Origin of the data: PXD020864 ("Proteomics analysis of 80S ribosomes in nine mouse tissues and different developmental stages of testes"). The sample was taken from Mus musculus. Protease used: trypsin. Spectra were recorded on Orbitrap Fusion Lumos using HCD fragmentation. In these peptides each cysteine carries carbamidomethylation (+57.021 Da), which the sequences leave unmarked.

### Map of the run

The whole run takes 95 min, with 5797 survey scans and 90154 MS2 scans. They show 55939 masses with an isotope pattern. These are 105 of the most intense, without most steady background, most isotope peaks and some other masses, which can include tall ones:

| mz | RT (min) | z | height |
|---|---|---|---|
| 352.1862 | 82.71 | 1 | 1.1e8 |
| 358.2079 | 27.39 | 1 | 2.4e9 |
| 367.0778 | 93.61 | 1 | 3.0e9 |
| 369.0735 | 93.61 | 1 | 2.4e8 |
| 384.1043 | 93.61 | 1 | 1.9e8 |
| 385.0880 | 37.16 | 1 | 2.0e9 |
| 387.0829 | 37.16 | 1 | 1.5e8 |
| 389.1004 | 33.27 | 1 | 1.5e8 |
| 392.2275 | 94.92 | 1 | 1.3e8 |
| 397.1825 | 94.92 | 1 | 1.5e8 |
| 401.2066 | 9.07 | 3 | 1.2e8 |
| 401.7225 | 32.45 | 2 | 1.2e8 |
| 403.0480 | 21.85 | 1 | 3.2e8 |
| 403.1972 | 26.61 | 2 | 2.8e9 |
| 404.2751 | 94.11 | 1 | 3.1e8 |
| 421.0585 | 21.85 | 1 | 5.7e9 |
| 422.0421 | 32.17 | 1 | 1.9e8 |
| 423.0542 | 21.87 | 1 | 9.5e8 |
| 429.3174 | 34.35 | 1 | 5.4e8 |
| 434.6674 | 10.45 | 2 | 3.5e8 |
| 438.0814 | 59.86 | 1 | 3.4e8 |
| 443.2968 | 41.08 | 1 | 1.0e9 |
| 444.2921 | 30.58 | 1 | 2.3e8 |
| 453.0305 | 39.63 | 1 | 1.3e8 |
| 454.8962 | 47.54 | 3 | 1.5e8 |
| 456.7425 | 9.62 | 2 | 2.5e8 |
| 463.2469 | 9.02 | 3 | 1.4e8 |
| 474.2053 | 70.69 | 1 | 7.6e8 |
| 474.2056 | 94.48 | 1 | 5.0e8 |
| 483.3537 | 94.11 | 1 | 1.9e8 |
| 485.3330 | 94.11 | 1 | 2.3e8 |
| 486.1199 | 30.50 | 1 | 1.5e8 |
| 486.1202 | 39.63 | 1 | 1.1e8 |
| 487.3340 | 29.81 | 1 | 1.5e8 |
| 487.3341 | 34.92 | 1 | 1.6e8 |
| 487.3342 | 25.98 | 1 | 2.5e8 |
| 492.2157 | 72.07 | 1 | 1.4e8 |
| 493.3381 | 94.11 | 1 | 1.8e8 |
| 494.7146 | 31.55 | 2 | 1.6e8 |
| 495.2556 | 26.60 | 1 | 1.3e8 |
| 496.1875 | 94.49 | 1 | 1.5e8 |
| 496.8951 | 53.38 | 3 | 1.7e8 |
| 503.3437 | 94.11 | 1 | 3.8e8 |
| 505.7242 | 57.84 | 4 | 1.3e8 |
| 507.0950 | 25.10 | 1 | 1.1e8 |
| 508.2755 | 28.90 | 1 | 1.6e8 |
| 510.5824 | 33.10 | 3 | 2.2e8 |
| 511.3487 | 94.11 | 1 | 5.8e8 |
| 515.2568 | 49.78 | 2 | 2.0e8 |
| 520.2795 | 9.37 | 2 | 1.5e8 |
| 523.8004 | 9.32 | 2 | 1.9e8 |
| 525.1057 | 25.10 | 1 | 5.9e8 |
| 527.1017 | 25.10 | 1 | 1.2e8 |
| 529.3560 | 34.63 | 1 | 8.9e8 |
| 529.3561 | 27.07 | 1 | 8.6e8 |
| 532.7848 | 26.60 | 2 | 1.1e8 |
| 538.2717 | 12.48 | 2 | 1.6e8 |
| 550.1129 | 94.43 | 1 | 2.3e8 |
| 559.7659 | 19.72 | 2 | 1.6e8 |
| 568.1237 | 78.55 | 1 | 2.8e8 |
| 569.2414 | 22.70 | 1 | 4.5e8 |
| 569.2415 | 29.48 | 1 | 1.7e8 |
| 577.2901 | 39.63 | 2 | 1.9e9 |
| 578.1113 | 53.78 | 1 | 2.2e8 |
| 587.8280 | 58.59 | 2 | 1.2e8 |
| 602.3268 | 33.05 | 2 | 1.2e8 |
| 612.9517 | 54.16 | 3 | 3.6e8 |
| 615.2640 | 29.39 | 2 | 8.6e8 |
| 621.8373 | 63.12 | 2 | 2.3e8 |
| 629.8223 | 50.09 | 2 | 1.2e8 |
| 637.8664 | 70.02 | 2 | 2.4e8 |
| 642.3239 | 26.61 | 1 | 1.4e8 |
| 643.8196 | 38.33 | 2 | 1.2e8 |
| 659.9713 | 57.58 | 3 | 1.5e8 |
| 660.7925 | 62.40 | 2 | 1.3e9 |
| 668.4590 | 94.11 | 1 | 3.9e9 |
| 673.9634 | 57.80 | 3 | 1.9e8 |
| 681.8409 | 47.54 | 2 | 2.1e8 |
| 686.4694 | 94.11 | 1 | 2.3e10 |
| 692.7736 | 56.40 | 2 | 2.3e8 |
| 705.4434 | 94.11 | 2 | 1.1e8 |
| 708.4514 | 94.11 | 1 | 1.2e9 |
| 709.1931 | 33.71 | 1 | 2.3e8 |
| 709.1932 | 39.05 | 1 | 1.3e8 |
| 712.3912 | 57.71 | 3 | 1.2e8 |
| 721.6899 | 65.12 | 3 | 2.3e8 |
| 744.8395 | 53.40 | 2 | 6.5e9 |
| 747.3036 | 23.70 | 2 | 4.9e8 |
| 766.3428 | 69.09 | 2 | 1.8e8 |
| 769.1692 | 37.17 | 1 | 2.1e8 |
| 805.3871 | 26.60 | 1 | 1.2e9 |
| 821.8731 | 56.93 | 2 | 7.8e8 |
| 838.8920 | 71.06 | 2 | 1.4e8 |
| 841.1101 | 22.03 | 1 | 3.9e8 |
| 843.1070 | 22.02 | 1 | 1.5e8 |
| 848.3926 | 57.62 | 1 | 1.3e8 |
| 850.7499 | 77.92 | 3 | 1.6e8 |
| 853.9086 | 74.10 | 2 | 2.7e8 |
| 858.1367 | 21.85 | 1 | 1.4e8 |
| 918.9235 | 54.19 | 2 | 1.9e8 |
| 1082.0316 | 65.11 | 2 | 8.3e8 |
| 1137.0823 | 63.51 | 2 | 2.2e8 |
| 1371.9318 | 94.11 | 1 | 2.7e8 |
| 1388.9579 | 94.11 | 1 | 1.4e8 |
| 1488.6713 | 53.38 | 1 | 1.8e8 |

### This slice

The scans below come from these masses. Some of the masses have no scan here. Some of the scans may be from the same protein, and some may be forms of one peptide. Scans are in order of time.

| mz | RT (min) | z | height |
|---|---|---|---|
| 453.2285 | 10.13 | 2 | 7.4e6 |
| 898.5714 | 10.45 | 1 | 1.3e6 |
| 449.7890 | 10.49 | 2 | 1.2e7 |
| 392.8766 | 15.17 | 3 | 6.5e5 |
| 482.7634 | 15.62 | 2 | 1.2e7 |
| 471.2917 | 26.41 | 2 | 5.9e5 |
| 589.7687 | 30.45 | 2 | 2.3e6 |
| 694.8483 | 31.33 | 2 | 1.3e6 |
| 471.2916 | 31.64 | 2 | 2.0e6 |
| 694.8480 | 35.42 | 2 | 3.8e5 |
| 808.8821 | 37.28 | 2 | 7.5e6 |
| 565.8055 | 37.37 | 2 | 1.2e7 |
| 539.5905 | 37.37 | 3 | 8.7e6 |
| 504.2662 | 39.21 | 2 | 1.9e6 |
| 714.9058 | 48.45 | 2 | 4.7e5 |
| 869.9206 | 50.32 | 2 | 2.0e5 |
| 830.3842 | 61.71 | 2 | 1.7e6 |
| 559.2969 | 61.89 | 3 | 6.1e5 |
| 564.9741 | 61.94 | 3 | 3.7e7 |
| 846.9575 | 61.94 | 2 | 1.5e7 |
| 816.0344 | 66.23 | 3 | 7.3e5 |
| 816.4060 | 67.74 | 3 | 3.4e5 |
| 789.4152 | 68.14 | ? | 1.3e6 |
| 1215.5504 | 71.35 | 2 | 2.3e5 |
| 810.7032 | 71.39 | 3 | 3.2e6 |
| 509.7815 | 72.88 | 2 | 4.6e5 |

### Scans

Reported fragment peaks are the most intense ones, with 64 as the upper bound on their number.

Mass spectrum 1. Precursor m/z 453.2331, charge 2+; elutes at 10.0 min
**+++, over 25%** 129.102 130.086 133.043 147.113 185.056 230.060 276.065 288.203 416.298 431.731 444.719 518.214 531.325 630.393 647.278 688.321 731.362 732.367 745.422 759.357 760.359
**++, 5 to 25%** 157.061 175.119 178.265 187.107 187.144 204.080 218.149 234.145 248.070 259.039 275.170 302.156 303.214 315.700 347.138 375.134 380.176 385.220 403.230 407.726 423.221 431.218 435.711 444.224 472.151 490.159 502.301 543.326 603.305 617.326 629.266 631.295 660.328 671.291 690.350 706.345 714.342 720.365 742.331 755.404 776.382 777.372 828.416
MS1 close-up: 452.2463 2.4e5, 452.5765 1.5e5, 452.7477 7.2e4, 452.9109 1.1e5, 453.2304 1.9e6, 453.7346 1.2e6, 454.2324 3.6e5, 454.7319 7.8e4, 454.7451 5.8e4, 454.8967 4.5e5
Annotation: y1 147.113, y2 218.149, y3 275.170, y7 706.345, b4 518.214, b5 631.295, b6 688.321, b7 759.357, b7++ 380.176, y1-H2O 129.102, y1-NH3 130.086, b6-NH3 671.291, b7-NH3 742.331, a5 603.305, a7 731.362, precursor-H2O++ 444.224, precursor-NH3++ 444.719, C(cam) immonium 133.043
Potential peptides: {"(+43.01)-RTGCIGAK": "good"}
From: Large ribosomal subunit protein uL5 (Rpl11, Q9CXW4)

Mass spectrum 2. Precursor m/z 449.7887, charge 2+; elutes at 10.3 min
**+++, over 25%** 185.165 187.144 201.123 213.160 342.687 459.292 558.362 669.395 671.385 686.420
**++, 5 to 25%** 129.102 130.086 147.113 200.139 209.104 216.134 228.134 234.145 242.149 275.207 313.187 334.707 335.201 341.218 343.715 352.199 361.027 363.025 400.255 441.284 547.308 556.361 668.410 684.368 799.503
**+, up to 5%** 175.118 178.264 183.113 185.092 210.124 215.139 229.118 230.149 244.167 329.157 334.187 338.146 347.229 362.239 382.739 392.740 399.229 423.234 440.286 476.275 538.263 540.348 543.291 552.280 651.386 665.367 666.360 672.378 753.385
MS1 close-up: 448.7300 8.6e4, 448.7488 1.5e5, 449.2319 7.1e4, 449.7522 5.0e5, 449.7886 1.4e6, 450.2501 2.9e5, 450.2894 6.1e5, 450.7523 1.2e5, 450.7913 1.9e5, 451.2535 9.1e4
Annotation: y1 147.113, y2 275.207, y3 362.239, y4 459.292, y4++ 230.149, y5 558.362, y6 686.420, y6++ 343.715, y7 799.503, y7++ 400.255, b2 213.160, b3 341.218, b4 440.286, y1-H2O 129.102, y1-NH3 130.086, y4-H2O 441.284, y5-H2O 540.348, y6-H2O 668.410, y6-NH3 669.395, y6-H2O++ 334.707, y6-NH3++ 335.201, a2 185.165, PS internal 185.092, QV-CO internal 200.139, SK internal 216.134, QV internal 228.134, IQ internal 242.149, PSK internal 313.187
Potential peptides: {"VIQVPSKK": "firm"}
From: Selenium-binding protein 2 (Selenbp2, Q63836) (or a close relative)
Apparently also in the isolation window: TIHAELSK [z=2] - b2 215.139, y2 234.145, y3 347.229, b3 352.199, b4 423.234, y4 476.275, y5 547.308, b5 552.280, y6 684.368

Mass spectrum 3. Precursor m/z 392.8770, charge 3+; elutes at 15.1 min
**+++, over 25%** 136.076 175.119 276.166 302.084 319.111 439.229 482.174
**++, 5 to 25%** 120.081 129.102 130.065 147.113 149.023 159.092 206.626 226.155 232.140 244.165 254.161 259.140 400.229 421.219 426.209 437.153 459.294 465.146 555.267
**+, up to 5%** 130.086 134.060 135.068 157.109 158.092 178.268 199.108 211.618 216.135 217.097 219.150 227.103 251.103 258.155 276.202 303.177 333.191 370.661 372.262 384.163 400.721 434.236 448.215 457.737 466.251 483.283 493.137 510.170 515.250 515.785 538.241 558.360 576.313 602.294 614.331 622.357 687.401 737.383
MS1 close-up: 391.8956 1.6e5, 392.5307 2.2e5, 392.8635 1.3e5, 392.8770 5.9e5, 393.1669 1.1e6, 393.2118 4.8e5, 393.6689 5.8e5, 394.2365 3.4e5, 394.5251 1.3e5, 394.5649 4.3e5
Annotation: y1 147.113, y2 244.165, y3 372.262, y4 459.294, y5 622.357, y6 737.383, b2 254.161, b4 555.267, y1-H2O 129.102, y1-NH3 130.086, y2-H2O 226.155, b3-H2O++ 211.618, b4-NH3 538.241, Y immonium 136.076, W immonium 159.092
Potential peptides: {"RPWDYSKPK": "firm"}
From: Large ribosomal subunit protein mL44 (Mrpl44, Q9CY73)

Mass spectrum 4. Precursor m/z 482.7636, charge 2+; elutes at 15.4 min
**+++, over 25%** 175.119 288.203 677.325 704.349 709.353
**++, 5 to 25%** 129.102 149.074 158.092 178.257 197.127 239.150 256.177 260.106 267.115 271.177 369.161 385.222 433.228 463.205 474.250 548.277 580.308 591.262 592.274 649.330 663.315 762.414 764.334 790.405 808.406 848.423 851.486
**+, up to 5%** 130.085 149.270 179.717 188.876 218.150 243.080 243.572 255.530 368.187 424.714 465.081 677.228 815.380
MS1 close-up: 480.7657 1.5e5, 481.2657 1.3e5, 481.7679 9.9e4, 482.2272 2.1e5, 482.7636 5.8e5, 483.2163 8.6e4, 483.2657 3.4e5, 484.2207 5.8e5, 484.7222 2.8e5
Annotation: y1 175.119, y2 288.203, y4 580.308, y5 709.353, y6++ 433.228, b2 256.177, b3 385.222, b4 548.277, b5 677.325, b6 790.405, y1-NH3 158.092, y2-NH3 271.177, y6-NH3 848.423, y6-NH3++ 424.714, b2-NH3 239.150, b3-NH3 368.187, a5 649.330, a6 762.414, precursor-NH3++ 474.250
Potential peptides: {"VREYELR": "firm"}
From: Large ribosomal subunit protein uL5 (Rpl11, Q9CXW4)

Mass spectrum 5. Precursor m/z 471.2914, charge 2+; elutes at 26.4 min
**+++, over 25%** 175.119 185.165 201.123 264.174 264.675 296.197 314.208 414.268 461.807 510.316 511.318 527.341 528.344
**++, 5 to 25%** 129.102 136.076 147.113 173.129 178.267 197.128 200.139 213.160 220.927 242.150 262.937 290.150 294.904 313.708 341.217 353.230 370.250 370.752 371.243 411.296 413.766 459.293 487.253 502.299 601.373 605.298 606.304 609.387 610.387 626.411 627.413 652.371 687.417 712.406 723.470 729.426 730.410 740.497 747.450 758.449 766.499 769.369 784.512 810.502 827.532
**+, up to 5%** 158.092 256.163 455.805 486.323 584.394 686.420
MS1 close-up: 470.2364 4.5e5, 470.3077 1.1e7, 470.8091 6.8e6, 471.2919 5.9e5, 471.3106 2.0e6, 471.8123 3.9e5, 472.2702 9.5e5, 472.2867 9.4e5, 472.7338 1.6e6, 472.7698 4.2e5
Annotation: y1 147.113, y4 502.299, y5 601.373, y6 729.426, b2 213.160, b3 341.217, y1-H2O 129.102, a2 185.165
Potential peptides: {"VIQVPSK(+43.01)K": "tentative"}
From: Selenium-binding protein 2 (Selenbp2, Q63836) (or a close relative), if the peptide is right

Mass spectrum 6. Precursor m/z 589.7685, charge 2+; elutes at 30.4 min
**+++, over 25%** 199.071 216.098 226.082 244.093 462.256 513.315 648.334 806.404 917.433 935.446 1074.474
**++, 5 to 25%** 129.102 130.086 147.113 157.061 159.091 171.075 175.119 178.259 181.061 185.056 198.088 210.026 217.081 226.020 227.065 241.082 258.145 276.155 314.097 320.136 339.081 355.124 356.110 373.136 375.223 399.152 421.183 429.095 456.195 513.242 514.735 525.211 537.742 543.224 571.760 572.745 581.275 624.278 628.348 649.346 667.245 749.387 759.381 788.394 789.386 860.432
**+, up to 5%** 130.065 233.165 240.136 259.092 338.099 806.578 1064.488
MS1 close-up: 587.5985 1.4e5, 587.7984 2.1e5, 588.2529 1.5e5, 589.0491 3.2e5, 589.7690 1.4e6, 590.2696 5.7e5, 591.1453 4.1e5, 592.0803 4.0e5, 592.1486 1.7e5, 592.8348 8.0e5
Annotation: y1 147.113, y2 276.155, y3 375.223, y4 462.256, y5 648.334, y6 749.387, y7 806.404, y8 935.446, y9 1064.488, b2 244.093, b3 373.136, y1-H2O 129.102, y1-NH3 130.086, y2-H2O 258.145, y7-H2O 788.394, y8-H2O 917.433, b2-H2O 226.082, b2-NH3 227.065, b3-H2O 355.124, b3-NH3 356.110, a2 216.098, EE-H2O internal 241.082, EE internal 259.092, W immonium 159.091
Potential peptides: {"NEEGTWSVEK": "firm"}
From: Selenium-binding protein 2 (Selenbp2, Q63836)

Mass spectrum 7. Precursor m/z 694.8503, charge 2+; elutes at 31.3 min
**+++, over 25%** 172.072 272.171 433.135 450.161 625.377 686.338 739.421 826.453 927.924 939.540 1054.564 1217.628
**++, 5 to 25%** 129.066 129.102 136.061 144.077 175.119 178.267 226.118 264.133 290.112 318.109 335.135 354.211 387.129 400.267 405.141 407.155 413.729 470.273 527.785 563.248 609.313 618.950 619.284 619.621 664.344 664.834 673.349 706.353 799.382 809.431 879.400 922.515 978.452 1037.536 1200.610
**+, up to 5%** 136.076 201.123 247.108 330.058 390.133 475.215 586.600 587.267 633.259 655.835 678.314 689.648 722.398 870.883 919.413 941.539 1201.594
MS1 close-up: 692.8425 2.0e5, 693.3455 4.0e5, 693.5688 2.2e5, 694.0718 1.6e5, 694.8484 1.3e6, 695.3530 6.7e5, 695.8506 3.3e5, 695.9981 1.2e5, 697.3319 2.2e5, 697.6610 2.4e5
Annotation: y1 175.119, y2 272.171, y3 400.267, y5 625.377, y6 739.421, y7 826.453, y7++ 413.729, y8 939.540, y8++ 470.273, y9 1054.564, y9++ 527.785, y10 1217.628, y10++ 609.313, b1 172.072, b2 335.135, b3 450.161, b4 563.248, y6-NH3 722.398, y7-NH3 809.431, y8-NH3 922.515, y9-NH3 1037.536, y10-NH3 1200.610, b2-NH3 318.109, b3-NH3 433.135, a1 144.077, precursor-NH3++ 686.338, IS internal 201.123, PQ internal 226.118, PQK internal 354.211, Y immonium 136.076
Potential peptides: {"(+43.01)-QYDISNPQKPR": "fair"}
From: Selenium-binding protein 2 (Selenbp2, Q63836) (or a close relative), if the peptide is right

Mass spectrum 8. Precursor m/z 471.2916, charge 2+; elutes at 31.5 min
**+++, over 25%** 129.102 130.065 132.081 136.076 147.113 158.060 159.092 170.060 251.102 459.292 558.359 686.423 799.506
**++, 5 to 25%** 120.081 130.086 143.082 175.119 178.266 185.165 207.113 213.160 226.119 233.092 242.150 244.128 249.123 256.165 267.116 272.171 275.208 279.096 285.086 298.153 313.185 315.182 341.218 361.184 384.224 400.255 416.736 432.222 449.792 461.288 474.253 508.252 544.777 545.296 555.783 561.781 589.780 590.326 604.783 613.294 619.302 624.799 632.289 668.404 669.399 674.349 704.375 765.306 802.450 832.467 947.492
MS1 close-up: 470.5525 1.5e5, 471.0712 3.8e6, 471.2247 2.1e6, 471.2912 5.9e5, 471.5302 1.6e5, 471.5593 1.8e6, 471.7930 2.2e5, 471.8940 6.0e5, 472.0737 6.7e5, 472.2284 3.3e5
Compared with scan 2, the neutral mass is about 43.01 Da heavier. Shared peaks include that scan's y1, y2, y4, y5, y6, y7 and y7++. Moved by the same mass: that scan's b2 to 256.165, b3 to 384.224.
Annotation: y1 147.113, y2 275.208, y4 459.292, y5 558.359, y6 686.423, y7 799.506, y7++ 400.255, b1 143.082, b2 256.165, b3 384.224, y1-H2O 129.102, y1-NH3 130.086, y6-H2O 668.404, y6-NH3 669.399, PSK internal 313.185, IQV internal 341.218
Potential peptides: {"(+43.01)-VIQVPSKK": "good"}
From: Selenium-binding protein 2 (Selenbp2, Q63836) (or a close relative)

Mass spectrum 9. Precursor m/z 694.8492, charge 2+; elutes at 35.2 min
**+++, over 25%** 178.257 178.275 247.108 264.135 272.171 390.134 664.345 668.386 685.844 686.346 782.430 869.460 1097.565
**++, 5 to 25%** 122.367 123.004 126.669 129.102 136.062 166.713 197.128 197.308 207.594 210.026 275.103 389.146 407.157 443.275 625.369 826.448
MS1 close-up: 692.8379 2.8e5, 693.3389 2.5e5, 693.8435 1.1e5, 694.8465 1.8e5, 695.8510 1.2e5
Annotation: y2 272.171, y3 443.275, y5 668.386, y6 782.430, y7 869.460, y9 1097.565, b3 407.157, b2-NH3 275.103, b3-H2O 389.146, b3-NH3 390.134, a2 264.135, precursor-H2O++ 685.844, precursor-NH3++ 686.346
Potential peptides: {"QYDISNPQK(+43.01)PR": "good"}
From: Selenium-binding protein 2 (Selenbp2, Q63836) (or a close relative)

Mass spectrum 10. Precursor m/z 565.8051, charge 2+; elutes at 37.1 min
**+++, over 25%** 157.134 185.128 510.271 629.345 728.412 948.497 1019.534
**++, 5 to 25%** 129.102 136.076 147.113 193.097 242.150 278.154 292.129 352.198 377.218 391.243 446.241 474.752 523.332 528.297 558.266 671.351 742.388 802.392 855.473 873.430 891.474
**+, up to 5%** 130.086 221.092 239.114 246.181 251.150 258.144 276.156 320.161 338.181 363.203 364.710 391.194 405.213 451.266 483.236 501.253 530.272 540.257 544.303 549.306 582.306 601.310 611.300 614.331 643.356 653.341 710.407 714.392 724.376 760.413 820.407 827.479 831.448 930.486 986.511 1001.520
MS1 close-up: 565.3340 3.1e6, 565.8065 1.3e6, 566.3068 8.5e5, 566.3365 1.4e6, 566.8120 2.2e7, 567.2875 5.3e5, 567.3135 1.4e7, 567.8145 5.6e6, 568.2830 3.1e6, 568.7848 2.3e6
Annotation: y1 147.113, y2 276.156, y6 760.413, y7 831.448, b8 855.473, y1-H2O 129.102, y1-NH3 130.086, y2-H2O 258.144, y5-NH3 614.331, b7-H2O 724.376
Potential peptides: {"(+43.01)-GAKAEEILEK": "speculative", "GAK(+43.01)AEEILEK": "speculative"}
The fragments leave the site open.
From: Large ribosomal subunit protein uL5 (Rpl11, Q9CXW4), if the peptide is right

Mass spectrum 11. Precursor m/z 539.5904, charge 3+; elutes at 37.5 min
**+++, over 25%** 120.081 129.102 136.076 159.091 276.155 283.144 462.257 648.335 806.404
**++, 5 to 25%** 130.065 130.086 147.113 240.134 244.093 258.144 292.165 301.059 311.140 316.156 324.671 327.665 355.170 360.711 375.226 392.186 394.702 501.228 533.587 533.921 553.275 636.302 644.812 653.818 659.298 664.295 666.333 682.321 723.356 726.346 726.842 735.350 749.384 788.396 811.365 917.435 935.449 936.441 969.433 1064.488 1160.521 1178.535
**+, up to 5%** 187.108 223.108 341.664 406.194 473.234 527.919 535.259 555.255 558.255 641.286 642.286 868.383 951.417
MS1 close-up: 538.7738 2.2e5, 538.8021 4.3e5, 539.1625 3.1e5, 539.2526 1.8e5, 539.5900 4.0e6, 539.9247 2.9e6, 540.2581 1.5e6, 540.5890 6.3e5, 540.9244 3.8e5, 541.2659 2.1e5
Relative to scan 6, the neutral mass is about 438.23 Da heavier. Recurring here: that scan's y2, y3, y4, y5, y6, y7, y8 and y9. Shifted by that mass: that scan's b2 to 682.321 (b5 here), b3 to 811.365 (b6 here).
Annotation: y1 147.113, y2 276.155, y3 375.226, y4 462.257, y5 648.335, y5++ 324.671, y6 749.384, y7 806.404, y8 935.449, y9 1064.488, y10 1178.535, y11++ 653.818, y12++ 735.350, b2 311.140, b4 553.275, b5 682.321, b5++ 341.664, b6 811.365, b7 868.383, b8 969.433, y1-H2O 129.102, y1-NH3 130.086, y2-H2O 258.144, y5-NH3++ 316.156, y7-H2O 788.396, y7-H2O++ 394.702, y8-H2O 917.435, y10-H2O 1160.521, y11-H2O++ 644.812, y12-H2O++ 726.346, y12-NH3++ 726.842, b8-H2O 951.417, a2 283.144, precursor-H2O+++ 533.587, precursor-NH3+++ 533.921, SV internal 187.108, NE internal 244.093, YK internal 292.165, KNEE internal 501.228, F immonium 120.081, Y immonium 136.076, W immonium 159.091
Potential peptides: {"FYKNEEGTWSVEK": "firm"}
From: Selenium-binding protein 2 (Selenbp2, Q63836)

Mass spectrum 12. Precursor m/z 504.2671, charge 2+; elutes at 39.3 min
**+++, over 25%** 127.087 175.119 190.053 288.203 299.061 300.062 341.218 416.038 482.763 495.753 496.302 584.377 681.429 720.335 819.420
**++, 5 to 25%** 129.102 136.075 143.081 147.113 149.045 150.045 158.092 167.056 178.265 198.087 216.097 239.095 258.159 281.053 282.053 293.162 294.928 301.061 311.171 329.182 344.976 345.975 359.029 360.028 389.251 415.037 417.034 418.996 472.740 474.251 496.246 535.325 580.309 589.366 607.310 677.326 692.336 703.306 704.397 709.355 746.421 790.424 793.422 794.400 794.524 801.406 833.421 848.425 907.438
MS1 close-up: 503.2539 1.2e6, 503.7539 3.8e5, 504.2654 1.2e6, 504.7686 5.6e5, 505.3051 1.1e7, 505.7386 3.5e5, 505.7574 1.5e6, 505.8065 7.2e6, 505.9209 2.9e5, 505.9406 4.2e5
Compared with scan 4, this peptide measures about 43.01 Da heavier. The peaks in common include that scan's y1, y2, y4 and y5. Moved by the same mass: scan 4's b5 to 720.335, b6 to 833.421.
Annotation: y1 175.119, y2 288.203, y4 580.309, y5 709.355, b1 143.081, b5 720.335, b6 833.421, y1-NH3 158.092, y5-NH3 692.336, y6-NH3 848.425, b5-NH3 703.306, precursor-NH3++ 495.753, Y immonium 136.075
Potential peptides: {"(+43.01)-VREYELR": "fair"}
From: Large ribosomal subunit protein uL5 (Rpl11, Q9CXW4), if the peptide is right

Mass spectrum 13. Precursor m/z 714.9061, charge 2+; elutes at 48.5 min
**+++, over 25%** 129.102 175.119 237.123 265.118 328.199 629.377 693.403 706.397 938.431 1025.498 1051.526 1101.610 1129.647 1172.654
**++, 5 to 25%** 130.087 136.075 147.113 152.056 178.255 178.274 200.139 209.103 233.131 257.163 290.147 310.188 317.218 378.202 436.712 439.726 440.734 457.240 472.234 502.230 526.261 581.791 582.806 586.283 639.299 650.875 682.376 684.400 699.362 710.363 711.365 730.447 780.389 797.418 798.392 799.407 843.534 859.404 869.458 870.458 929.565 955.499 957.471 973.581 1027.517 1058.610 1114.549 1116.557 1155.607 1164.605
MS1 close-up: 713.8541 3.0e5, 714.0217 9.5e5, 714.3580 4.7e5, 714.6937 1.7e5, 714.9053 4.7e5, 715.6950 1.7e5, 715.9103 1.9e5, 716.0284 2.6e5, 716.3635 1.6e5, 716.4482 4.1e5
Annotation: y1 147.113, y3 317.218, y6 730.447, y7 843.534, y9 1101.610, y10 1172.654, y11++ 650.875, b3 257.163, b4 328.199, b5 457.240, b6 586.283, b7 699.362, y1-H2O 129.102, y1-NH3 130.087, y10-NH3 1155.607, b4-H2O 310.188, precursor-NH3++ 706.397
Potential peptides: {"GAKAEEILEK(+43.01)GLK": "good"}
From: Large ribosomal subunit protein uL5 (Rpl11, Q9CXW4)

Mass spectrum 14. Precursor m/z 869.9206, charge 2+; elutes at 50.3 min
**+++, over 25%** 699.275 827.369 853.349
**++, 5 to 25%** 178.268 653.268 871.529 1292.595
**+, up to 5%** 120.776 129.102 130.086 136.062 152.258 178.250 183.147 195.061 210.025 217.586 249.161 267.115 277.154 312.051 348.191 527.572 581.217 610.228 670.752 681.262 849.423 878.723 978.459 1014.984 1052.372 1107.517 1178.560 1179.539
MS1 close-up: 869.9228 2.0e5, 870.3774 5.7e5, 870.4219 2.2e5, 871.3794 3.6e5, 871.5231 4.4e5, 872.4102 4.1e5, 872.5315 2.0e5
Annotation: y7 849.423, y8 978.459, y9 1107.517, y10 1178.560, y11 1292.595, b2 277.154, b3 348.191, a2 249.161
Potential peptides: {"LYAVNAEECTTLQAR": "good"}
From: Enoyl-CoA delta isomerase 2 (Eci2, Q9WUR2)

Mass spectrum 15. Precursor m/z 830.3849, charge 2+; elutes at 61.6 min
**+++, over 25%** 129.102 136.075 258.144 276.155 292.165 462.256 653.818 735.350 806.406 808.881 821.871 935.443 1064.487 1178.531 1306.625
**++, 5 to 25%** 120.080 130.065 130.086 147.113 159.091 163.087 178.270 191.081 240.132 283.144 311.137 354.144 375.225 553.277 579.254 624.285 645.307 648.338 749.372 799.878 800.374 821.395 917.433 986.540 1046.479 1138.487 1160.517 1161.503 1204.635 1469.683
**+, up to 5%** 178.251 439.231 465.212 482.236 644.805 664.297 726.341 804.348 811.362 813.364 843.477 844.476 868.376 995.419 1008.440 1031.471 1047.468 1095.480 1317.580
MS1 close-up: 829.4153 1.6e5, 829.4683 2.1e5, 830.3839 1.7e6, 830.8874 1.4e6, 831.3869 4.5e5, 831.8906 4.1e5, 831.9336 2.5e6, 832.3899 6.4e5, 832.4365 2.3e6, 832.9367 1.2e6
Against scan 11, this peptide measures about 43.01 Da heavier. The peaks in common include that scan's y5, y6, y7, y8, y9, y10, y11++ and y12++. Moved by the same mass: that scan's b2 to 354.144.
Annotation: y1 147.113, y2 276.155, y3 375.225, y4 462.256, y5 648.338, y6 749.372, y7 806.406, y8 935.443, y9 1064.487, y10 1178.531, y11 1306.625, y11++ 653.818, y12 1469.683, y12++ 735.350, b1 191.081, b2 354.144, b3 482.236, y1-H2O 129.102, y1-NH3 130.086, y2-H2O 258.144, y8-H2O 917.433, y9-H2O 1046.479, y9-NH3 1047.468, y10-H2O 1160.517, y10-NH3 1161.503, y11-H2O++ 644.805, y11-NH3++ 645.307, y12-H2O++ 726.341, b3-NH3 465.212, b4-NH3 579.254, b8-NH3 995.419, a1 163.087, precursor-NH3++ 821.871, YK internal 292.165, F immonium 120.080, Y immonium 136.075, W immonium 159.091
Potential peptides: {"(+43.01)-FYKNEEGTWSVEK": "good"}
From: Selenium-binding protein 2 (Selenbp2, Q63836)

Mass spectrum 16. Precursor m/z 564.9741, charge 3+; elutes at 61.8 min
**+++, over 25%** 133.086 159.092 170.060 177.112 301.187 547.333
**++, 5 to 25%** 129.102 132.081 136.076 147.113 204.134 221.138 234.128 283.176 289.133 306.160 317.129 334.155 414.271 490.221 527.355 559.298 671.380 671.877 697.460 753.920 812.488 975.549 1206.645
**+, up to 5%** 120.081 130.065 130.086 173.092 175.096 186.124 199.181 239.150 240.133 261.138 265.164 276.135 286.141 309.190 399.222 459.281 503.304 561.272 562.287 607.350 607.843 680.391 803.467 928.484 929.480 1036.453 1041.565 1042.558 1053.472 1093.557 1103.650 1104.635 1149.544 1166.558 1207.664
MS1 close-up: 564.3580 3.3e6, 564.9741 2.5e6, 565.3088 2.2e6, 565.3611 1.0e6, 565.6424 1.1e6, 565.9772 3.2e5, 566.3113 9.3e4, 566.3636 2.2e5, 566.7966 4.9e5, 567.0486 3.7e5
Annotation: y1 147.113, y2 204.134, y3 301.187, y4 414.271, y5 527.355, y7 697.460, y8 812.488, y9 975.549, y10 1103.650, y12++ 680.391, y13++ 753.920, b2 334.155, b8 1053.472, b9 1166.558, y1-H2O 129.102, y1-NH3 130.086, y2-H2O 186.124, y3-H2O 283.176, y11-H2O++ 607.350, y11-NH3++ 607.843, y12-H2O++ 671.380, y12-NH3++ 671.877, b7-NH3++ 490.221, b8-NH3 1036.453, b9-NH3 1149.544, a2 306.160, precursor-NH3+++ 559.298, FQ internal 276.135, DGI internal 286.141, DGII internal 399.222, F immonium 120.081, Y immonium 136.076, W immonium 159.092
Potential peptides: {"WFQQKYDGIILPGK": "firm"}
From: Large ribosomal subunit protein uL5 (Rpl11, Q9CXW4)

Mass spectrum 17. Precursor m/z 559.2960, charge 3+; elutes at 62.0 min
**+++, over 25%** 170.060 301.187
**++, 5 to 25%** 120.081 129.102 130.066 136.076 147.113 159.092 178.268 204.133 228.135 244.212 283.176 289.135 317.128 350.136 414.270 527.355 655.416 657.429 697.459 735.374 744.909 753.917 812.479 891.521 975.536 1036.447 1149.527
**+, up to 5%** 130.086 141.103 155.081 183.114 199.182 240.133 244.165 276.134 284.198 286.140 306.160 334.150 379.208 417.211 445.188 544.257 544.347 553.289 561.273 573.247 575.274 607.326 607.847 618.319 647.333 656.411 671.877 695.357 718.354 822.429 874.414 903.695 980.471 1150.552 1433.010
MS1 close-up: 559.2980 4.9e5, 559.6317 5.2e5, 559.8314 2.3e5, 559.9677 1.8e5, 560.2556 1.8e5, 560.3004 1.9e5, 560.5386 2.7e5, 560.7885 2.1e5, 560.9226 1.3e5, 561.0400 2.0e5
Relative to scan 16, the neutral mass is about 17.03 Da lighter. The peaks in common include that scan's y1, y2, y3, y4, y5, y7, y8 and y9. Shifted by that mass, divided by the ion's charge: scan 16's b8 to 1036.447, b9 to 1149.527, y12++ to 671.877.
Annotation: y1 147.113, y2 204.133, y3 301.187, y4 414.270, y5 527.355, y7 697.459, y8 812.479, y9 975.536, y11++ 607.847, y12++ 671.877, b2 334.150, b4 573.247, b8 1036.447, b9 1149.527, b9++ 575.274, y1-H2O 129.102, y1-NH3 130.086, y3-H2O 283.176, b3-NH3 445.188, a2 306.160, precursor-H2O+++ 553.289, PG internal 155.081, Q(-17.03)K internal 240.133, FQ internal 276.134, GII internal 284.198, DGI internal 286.140, F immonium 120.081, Y immonium 136.076, W immonium 159.092
Potential peptides: {"WFQQ(-17.03)KYDGIILPGK": "tentative", "WFQ(-17.03)QKYDGIILPGK": "speculative"}
The fragments leave the site open.
From: Large ribosomal subunit protein uL5 (Rpl11, Q9CXW4), if the peptide is right

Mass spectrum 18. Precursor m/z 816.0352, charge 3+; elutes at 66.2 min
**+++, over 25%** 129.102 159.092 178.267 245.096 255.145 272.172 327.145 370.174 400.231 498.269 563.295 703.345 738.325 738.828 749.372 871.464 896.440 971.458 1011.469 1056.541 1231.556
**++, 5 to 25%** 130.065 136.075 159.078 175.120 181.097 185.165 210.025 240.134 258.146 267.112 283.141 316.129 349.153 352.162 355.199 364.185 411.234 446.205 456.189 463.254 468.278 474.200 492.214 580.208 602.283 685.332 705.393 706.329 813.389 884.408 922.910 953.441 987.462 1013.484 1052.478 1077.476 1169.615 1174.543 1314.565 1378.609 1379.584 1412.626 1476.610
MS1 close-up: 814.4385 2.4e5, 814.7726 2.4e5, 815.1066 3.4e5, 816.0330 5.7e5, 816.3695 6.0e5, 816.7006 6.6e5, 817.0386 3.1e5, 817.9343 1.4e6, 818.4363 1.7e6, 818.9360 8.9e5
Annotation: y1 175.120, y2 272.172, y3 400.231, y4 563.295, y5 749.372, y6 896.440, y7 1011.469, y8 1174.543, y9 1231.556, y11++ 738.325, y16++ 922.910, b2 159.078, b4 474.200, b8 813.389, b10 971.458, y2-NH3 255.145, y11-CH4SO++ 706.329, b3-H2O 327.145, b4-H2O 456.189, b7-NH3++ 370.174, b10-H2O 953.441, a4 446.205, EK-H2O internal 240.134, PM(+15.99) internal 245.096, EK internal 258.146, PGGA internal 283.141, WE internal 316.129, EKP internal 355.199, PM(+15.99)GYD internal 580.208, Y immonium 136.075, W immonium 159.092, y11++ iso1 738.828
Potential peptides: {"GTWEKPGGASPM(+15.99)GYDFWYQPR": "firm"}
From: Selenium-binding protein 2 (Selenbp2, Q63836)

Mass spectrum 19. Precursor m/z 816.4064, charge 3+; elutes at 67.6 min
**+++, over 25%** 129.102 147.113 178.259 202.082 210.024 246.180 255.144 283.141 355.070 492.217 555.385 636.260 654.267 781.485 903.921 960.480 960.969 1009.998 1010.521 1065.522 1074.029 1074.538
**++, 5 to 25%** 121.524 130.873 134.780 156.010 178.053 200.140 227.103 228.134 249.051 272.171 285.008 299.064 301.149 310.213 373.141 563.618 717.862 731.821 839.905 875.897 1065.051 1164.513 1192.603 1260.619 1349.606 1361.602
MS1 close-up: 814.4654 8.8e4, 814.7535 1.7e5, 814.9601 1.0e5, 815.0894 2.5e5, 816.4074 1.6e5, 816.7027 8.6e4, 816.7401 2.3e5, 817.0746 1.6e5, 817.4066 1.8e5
Annotation: y1 147.113, y2 246.180, y5 555.385, y7 781.485, y12++ 717.862, y15++ 903.921, y16++ 960.480, y17++ 1009.998, y18++ 1074.029, b3 202.082, b4 301.149, b11 1164.513, y1-H2O 129.102, y18-H2O++ 1065.051, y18-NH3++ 1065.522, b4-H2O 283.141, b13-NH3 1361.602, PLV internal 310.213, y18++ iso1 1074.538
Potential peptides: {"GGSVQVLEDQELTCQPEPLVVK, carrying a sodium ion in place of a proton (+21.982 Da) at an undetermined site": "good"}
From: Selenium-binding protein 2 (Selenbp2, Q63836) (or a close relative)

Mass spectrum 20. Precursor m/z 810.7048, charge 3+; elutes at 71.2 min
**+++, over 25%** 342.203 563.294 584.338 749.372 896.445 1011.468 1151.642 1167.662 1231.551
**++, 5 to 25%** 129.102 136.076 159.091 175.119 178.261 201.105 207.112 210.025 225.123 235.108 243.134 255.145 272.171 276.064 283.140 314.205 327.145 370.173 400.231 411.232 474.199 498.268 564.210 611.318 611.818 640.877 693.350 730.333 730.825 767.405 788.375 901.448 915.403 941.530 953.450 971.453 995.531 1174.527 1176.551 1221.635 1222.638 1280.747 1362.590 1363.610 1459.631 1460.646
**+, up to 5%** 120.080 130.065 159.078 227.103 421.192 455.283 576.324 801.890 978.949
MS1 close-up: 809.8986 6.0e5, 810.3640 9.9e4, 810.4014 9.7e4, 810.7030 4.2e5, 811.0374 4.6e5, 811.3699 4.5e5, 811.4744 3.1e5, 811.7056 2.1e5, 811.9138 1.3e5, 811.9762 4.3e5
Compared with scan 18, this peptide measures about 15.99 Da lighter. Recurring here: scan 18's y2, y3, y4, y5, y6, y7, y8 and y9. Shifted by that mass, divided by the ion's charge: scan 18's y11++ to 730.333.
Annotation: y1 175.119, y2 272.171, y3 400.231, y4 563.294, y5 749.372, y6 896.445, y7 1011.468, y8 1174.527, y9 1231.551, y10 1362.590, y11 1459.631, y11++ 730.333, y17++ 978.949, b2 159.078, b4 474.199, b10 971.453, y2-NH3 255.145, b3-H2O 327.145, b7-NH3++ 370.173, b10-H2O 953.450, PGGA internal 283.140, PMGYD internal 564.210, F immonium 120.080, Y immonium 136.076, W immonium 159.091, y11 iso1 1460.646
Potential peptides: {"GTWEKPGGASPMGYDFWYQPR": "firm"}
From: Selenium-binding protein 2 (Selenbp2, Q63836)

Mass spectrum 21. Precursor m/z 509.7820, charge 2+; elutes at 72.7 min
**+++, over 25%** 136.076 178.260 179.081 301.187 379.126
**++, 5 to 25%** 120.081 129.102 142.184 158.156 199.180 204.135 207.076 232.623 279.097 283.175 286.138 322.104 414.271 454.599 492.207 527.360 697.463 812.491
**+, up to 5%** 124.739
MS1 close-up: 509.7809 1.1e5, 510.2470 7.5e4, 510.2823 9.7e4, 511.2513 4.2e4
Relative to scan 16, the neutral mass is about 674.35 Da lighter. Shared peaks include scan 16's y2, y3, y4, y5, y7 and y8. Moved by the same mass: that scan's b8 to 379.126 (b3 here), b9 to 492.207 (b4 here).
Annotation: y2 204.135, y3 301.187, y4 414.271, y5 527.360, y7 697.463, y8 812.491, b1 207.076, b2 322.104, b3 379.126, b4 492.207, y1-H2O 129.102, y3-H2O 283.175, a1 179.081, Y immonium 136.076
Potential peptides: {"(+43.01)-YDGIILPGK": "good"}
From: Large ribosomal subunit protein uL5 (Rpl11, Q9CXW4)

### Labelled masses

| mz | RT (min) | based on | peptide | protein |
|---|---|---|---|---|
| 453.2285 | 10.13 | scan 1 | (+43.01)-RTGCIGAK | Rpl11 |
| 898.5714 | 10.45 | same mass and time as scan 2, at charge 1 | VIQVPSKK | Selenbp2 (or a close relative) |
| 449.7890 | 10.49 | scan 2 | VIQVPSKK | Selenbp2 (or a close relative) |
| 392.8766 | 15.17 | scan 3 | RPWDYSKPK | Mrpl44 |
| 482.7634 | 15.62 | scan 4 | VREYELR | Rpl11 |
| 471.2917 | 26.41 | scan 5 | VIQVPSK(+43.01)K (only a guess) | Selenbp2 (or a close relative), if the peptide is right |
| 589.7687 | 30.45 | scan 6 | NEEGTWSVEK | Selenbp2 |
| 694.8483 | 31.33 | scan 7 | (+43.01)-QYDISNPQKPR (uncertain) | Selenbp2 (or a close relative), if the peptide is right |
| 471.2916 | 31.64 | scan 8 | (+43.01)-VIQVPSKK | Selenbp2 (or a close relative) |
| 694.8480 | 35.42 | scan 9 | QYDISNPQK(+43.01)PR | Selenbp2 (or a close relative) |
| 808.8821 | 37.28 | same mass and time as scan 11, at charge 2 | FYKNEEGTWSVEK | Selenbp2 |
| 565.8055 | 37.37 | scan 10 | (+43.01)-GAKAEEILEK (only a guess) | Rpl11, if the peptide is right |
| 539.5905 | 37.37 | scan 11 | FYKNEEGTWSVEK | Selenbp2 |
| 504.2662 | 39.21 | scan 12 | (+43.01)-VREYELR (uncertain) | Rpl11, if the peptide is right |
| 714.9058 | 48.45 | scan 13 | GAKAEEILEK(+43.01)GLK | Rpl11 |
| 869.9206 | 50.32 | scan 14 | LYAVNAEECTTLQAR | Eci2 |
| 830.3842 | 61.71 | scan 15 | (+43.01)-FYKNEEGTWSVEK | Selenbp2 |
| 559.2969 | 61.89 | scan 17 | WFQQ(-17.03)KYDGIILPGK (uncertain) | Rpl11, if the peptide is right |
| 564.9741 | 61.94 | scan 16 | WFQQKYDGIILPGK | Rpl11 |
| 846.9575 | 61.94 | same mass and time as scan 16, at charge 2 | WFQQKYDGIILPGK | Rpl11 |
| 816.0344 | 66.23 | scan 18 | GTWEKPGGASPM(+15.99)GYDFWYQPR | Selenbp2 |
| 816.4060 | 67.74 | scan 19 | GGSVQVLEDQELTCQPEPLVVK with a sodium ion in place of a proton (+21.982 Da) (unlocalised) | Selenbp2 (or a close relative) |
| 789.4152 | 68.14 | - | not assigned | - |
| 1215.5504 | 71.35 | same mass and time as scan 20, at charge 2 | GTWEKPGGASPMGYDFWYQPR | Selenbp2 |
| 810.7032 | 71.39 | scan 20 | GTWEKPGGASPMGYDFWYQPR | Selenbp2 |
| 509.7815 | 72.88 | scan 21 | (+43.01)-YDGIILPGK | Rpl11 |

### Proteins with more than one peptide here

- Scans 1, 4, 13, 16 and 21: 5 peptides of Large ribosomal subunit protein uL5 (Rpl11, Q9CXW4). These scans cover residues 76-95, 147-154 and 165-178 of its 178 residues. Scans 10, 12 and 17 may belong here too.
- Scans 2, 6, 8, 9, 11, 15, 18, 19 and 20: 6 peptides of Selenium-binding protein 2 (Selenbp2, Q63836). These scans cover residues 175-195, 277-297, 334-344 and 358-379 of its 472 residues. 3 of the peptides could also come from a close relative. Scans 5 and 7 may belong here too.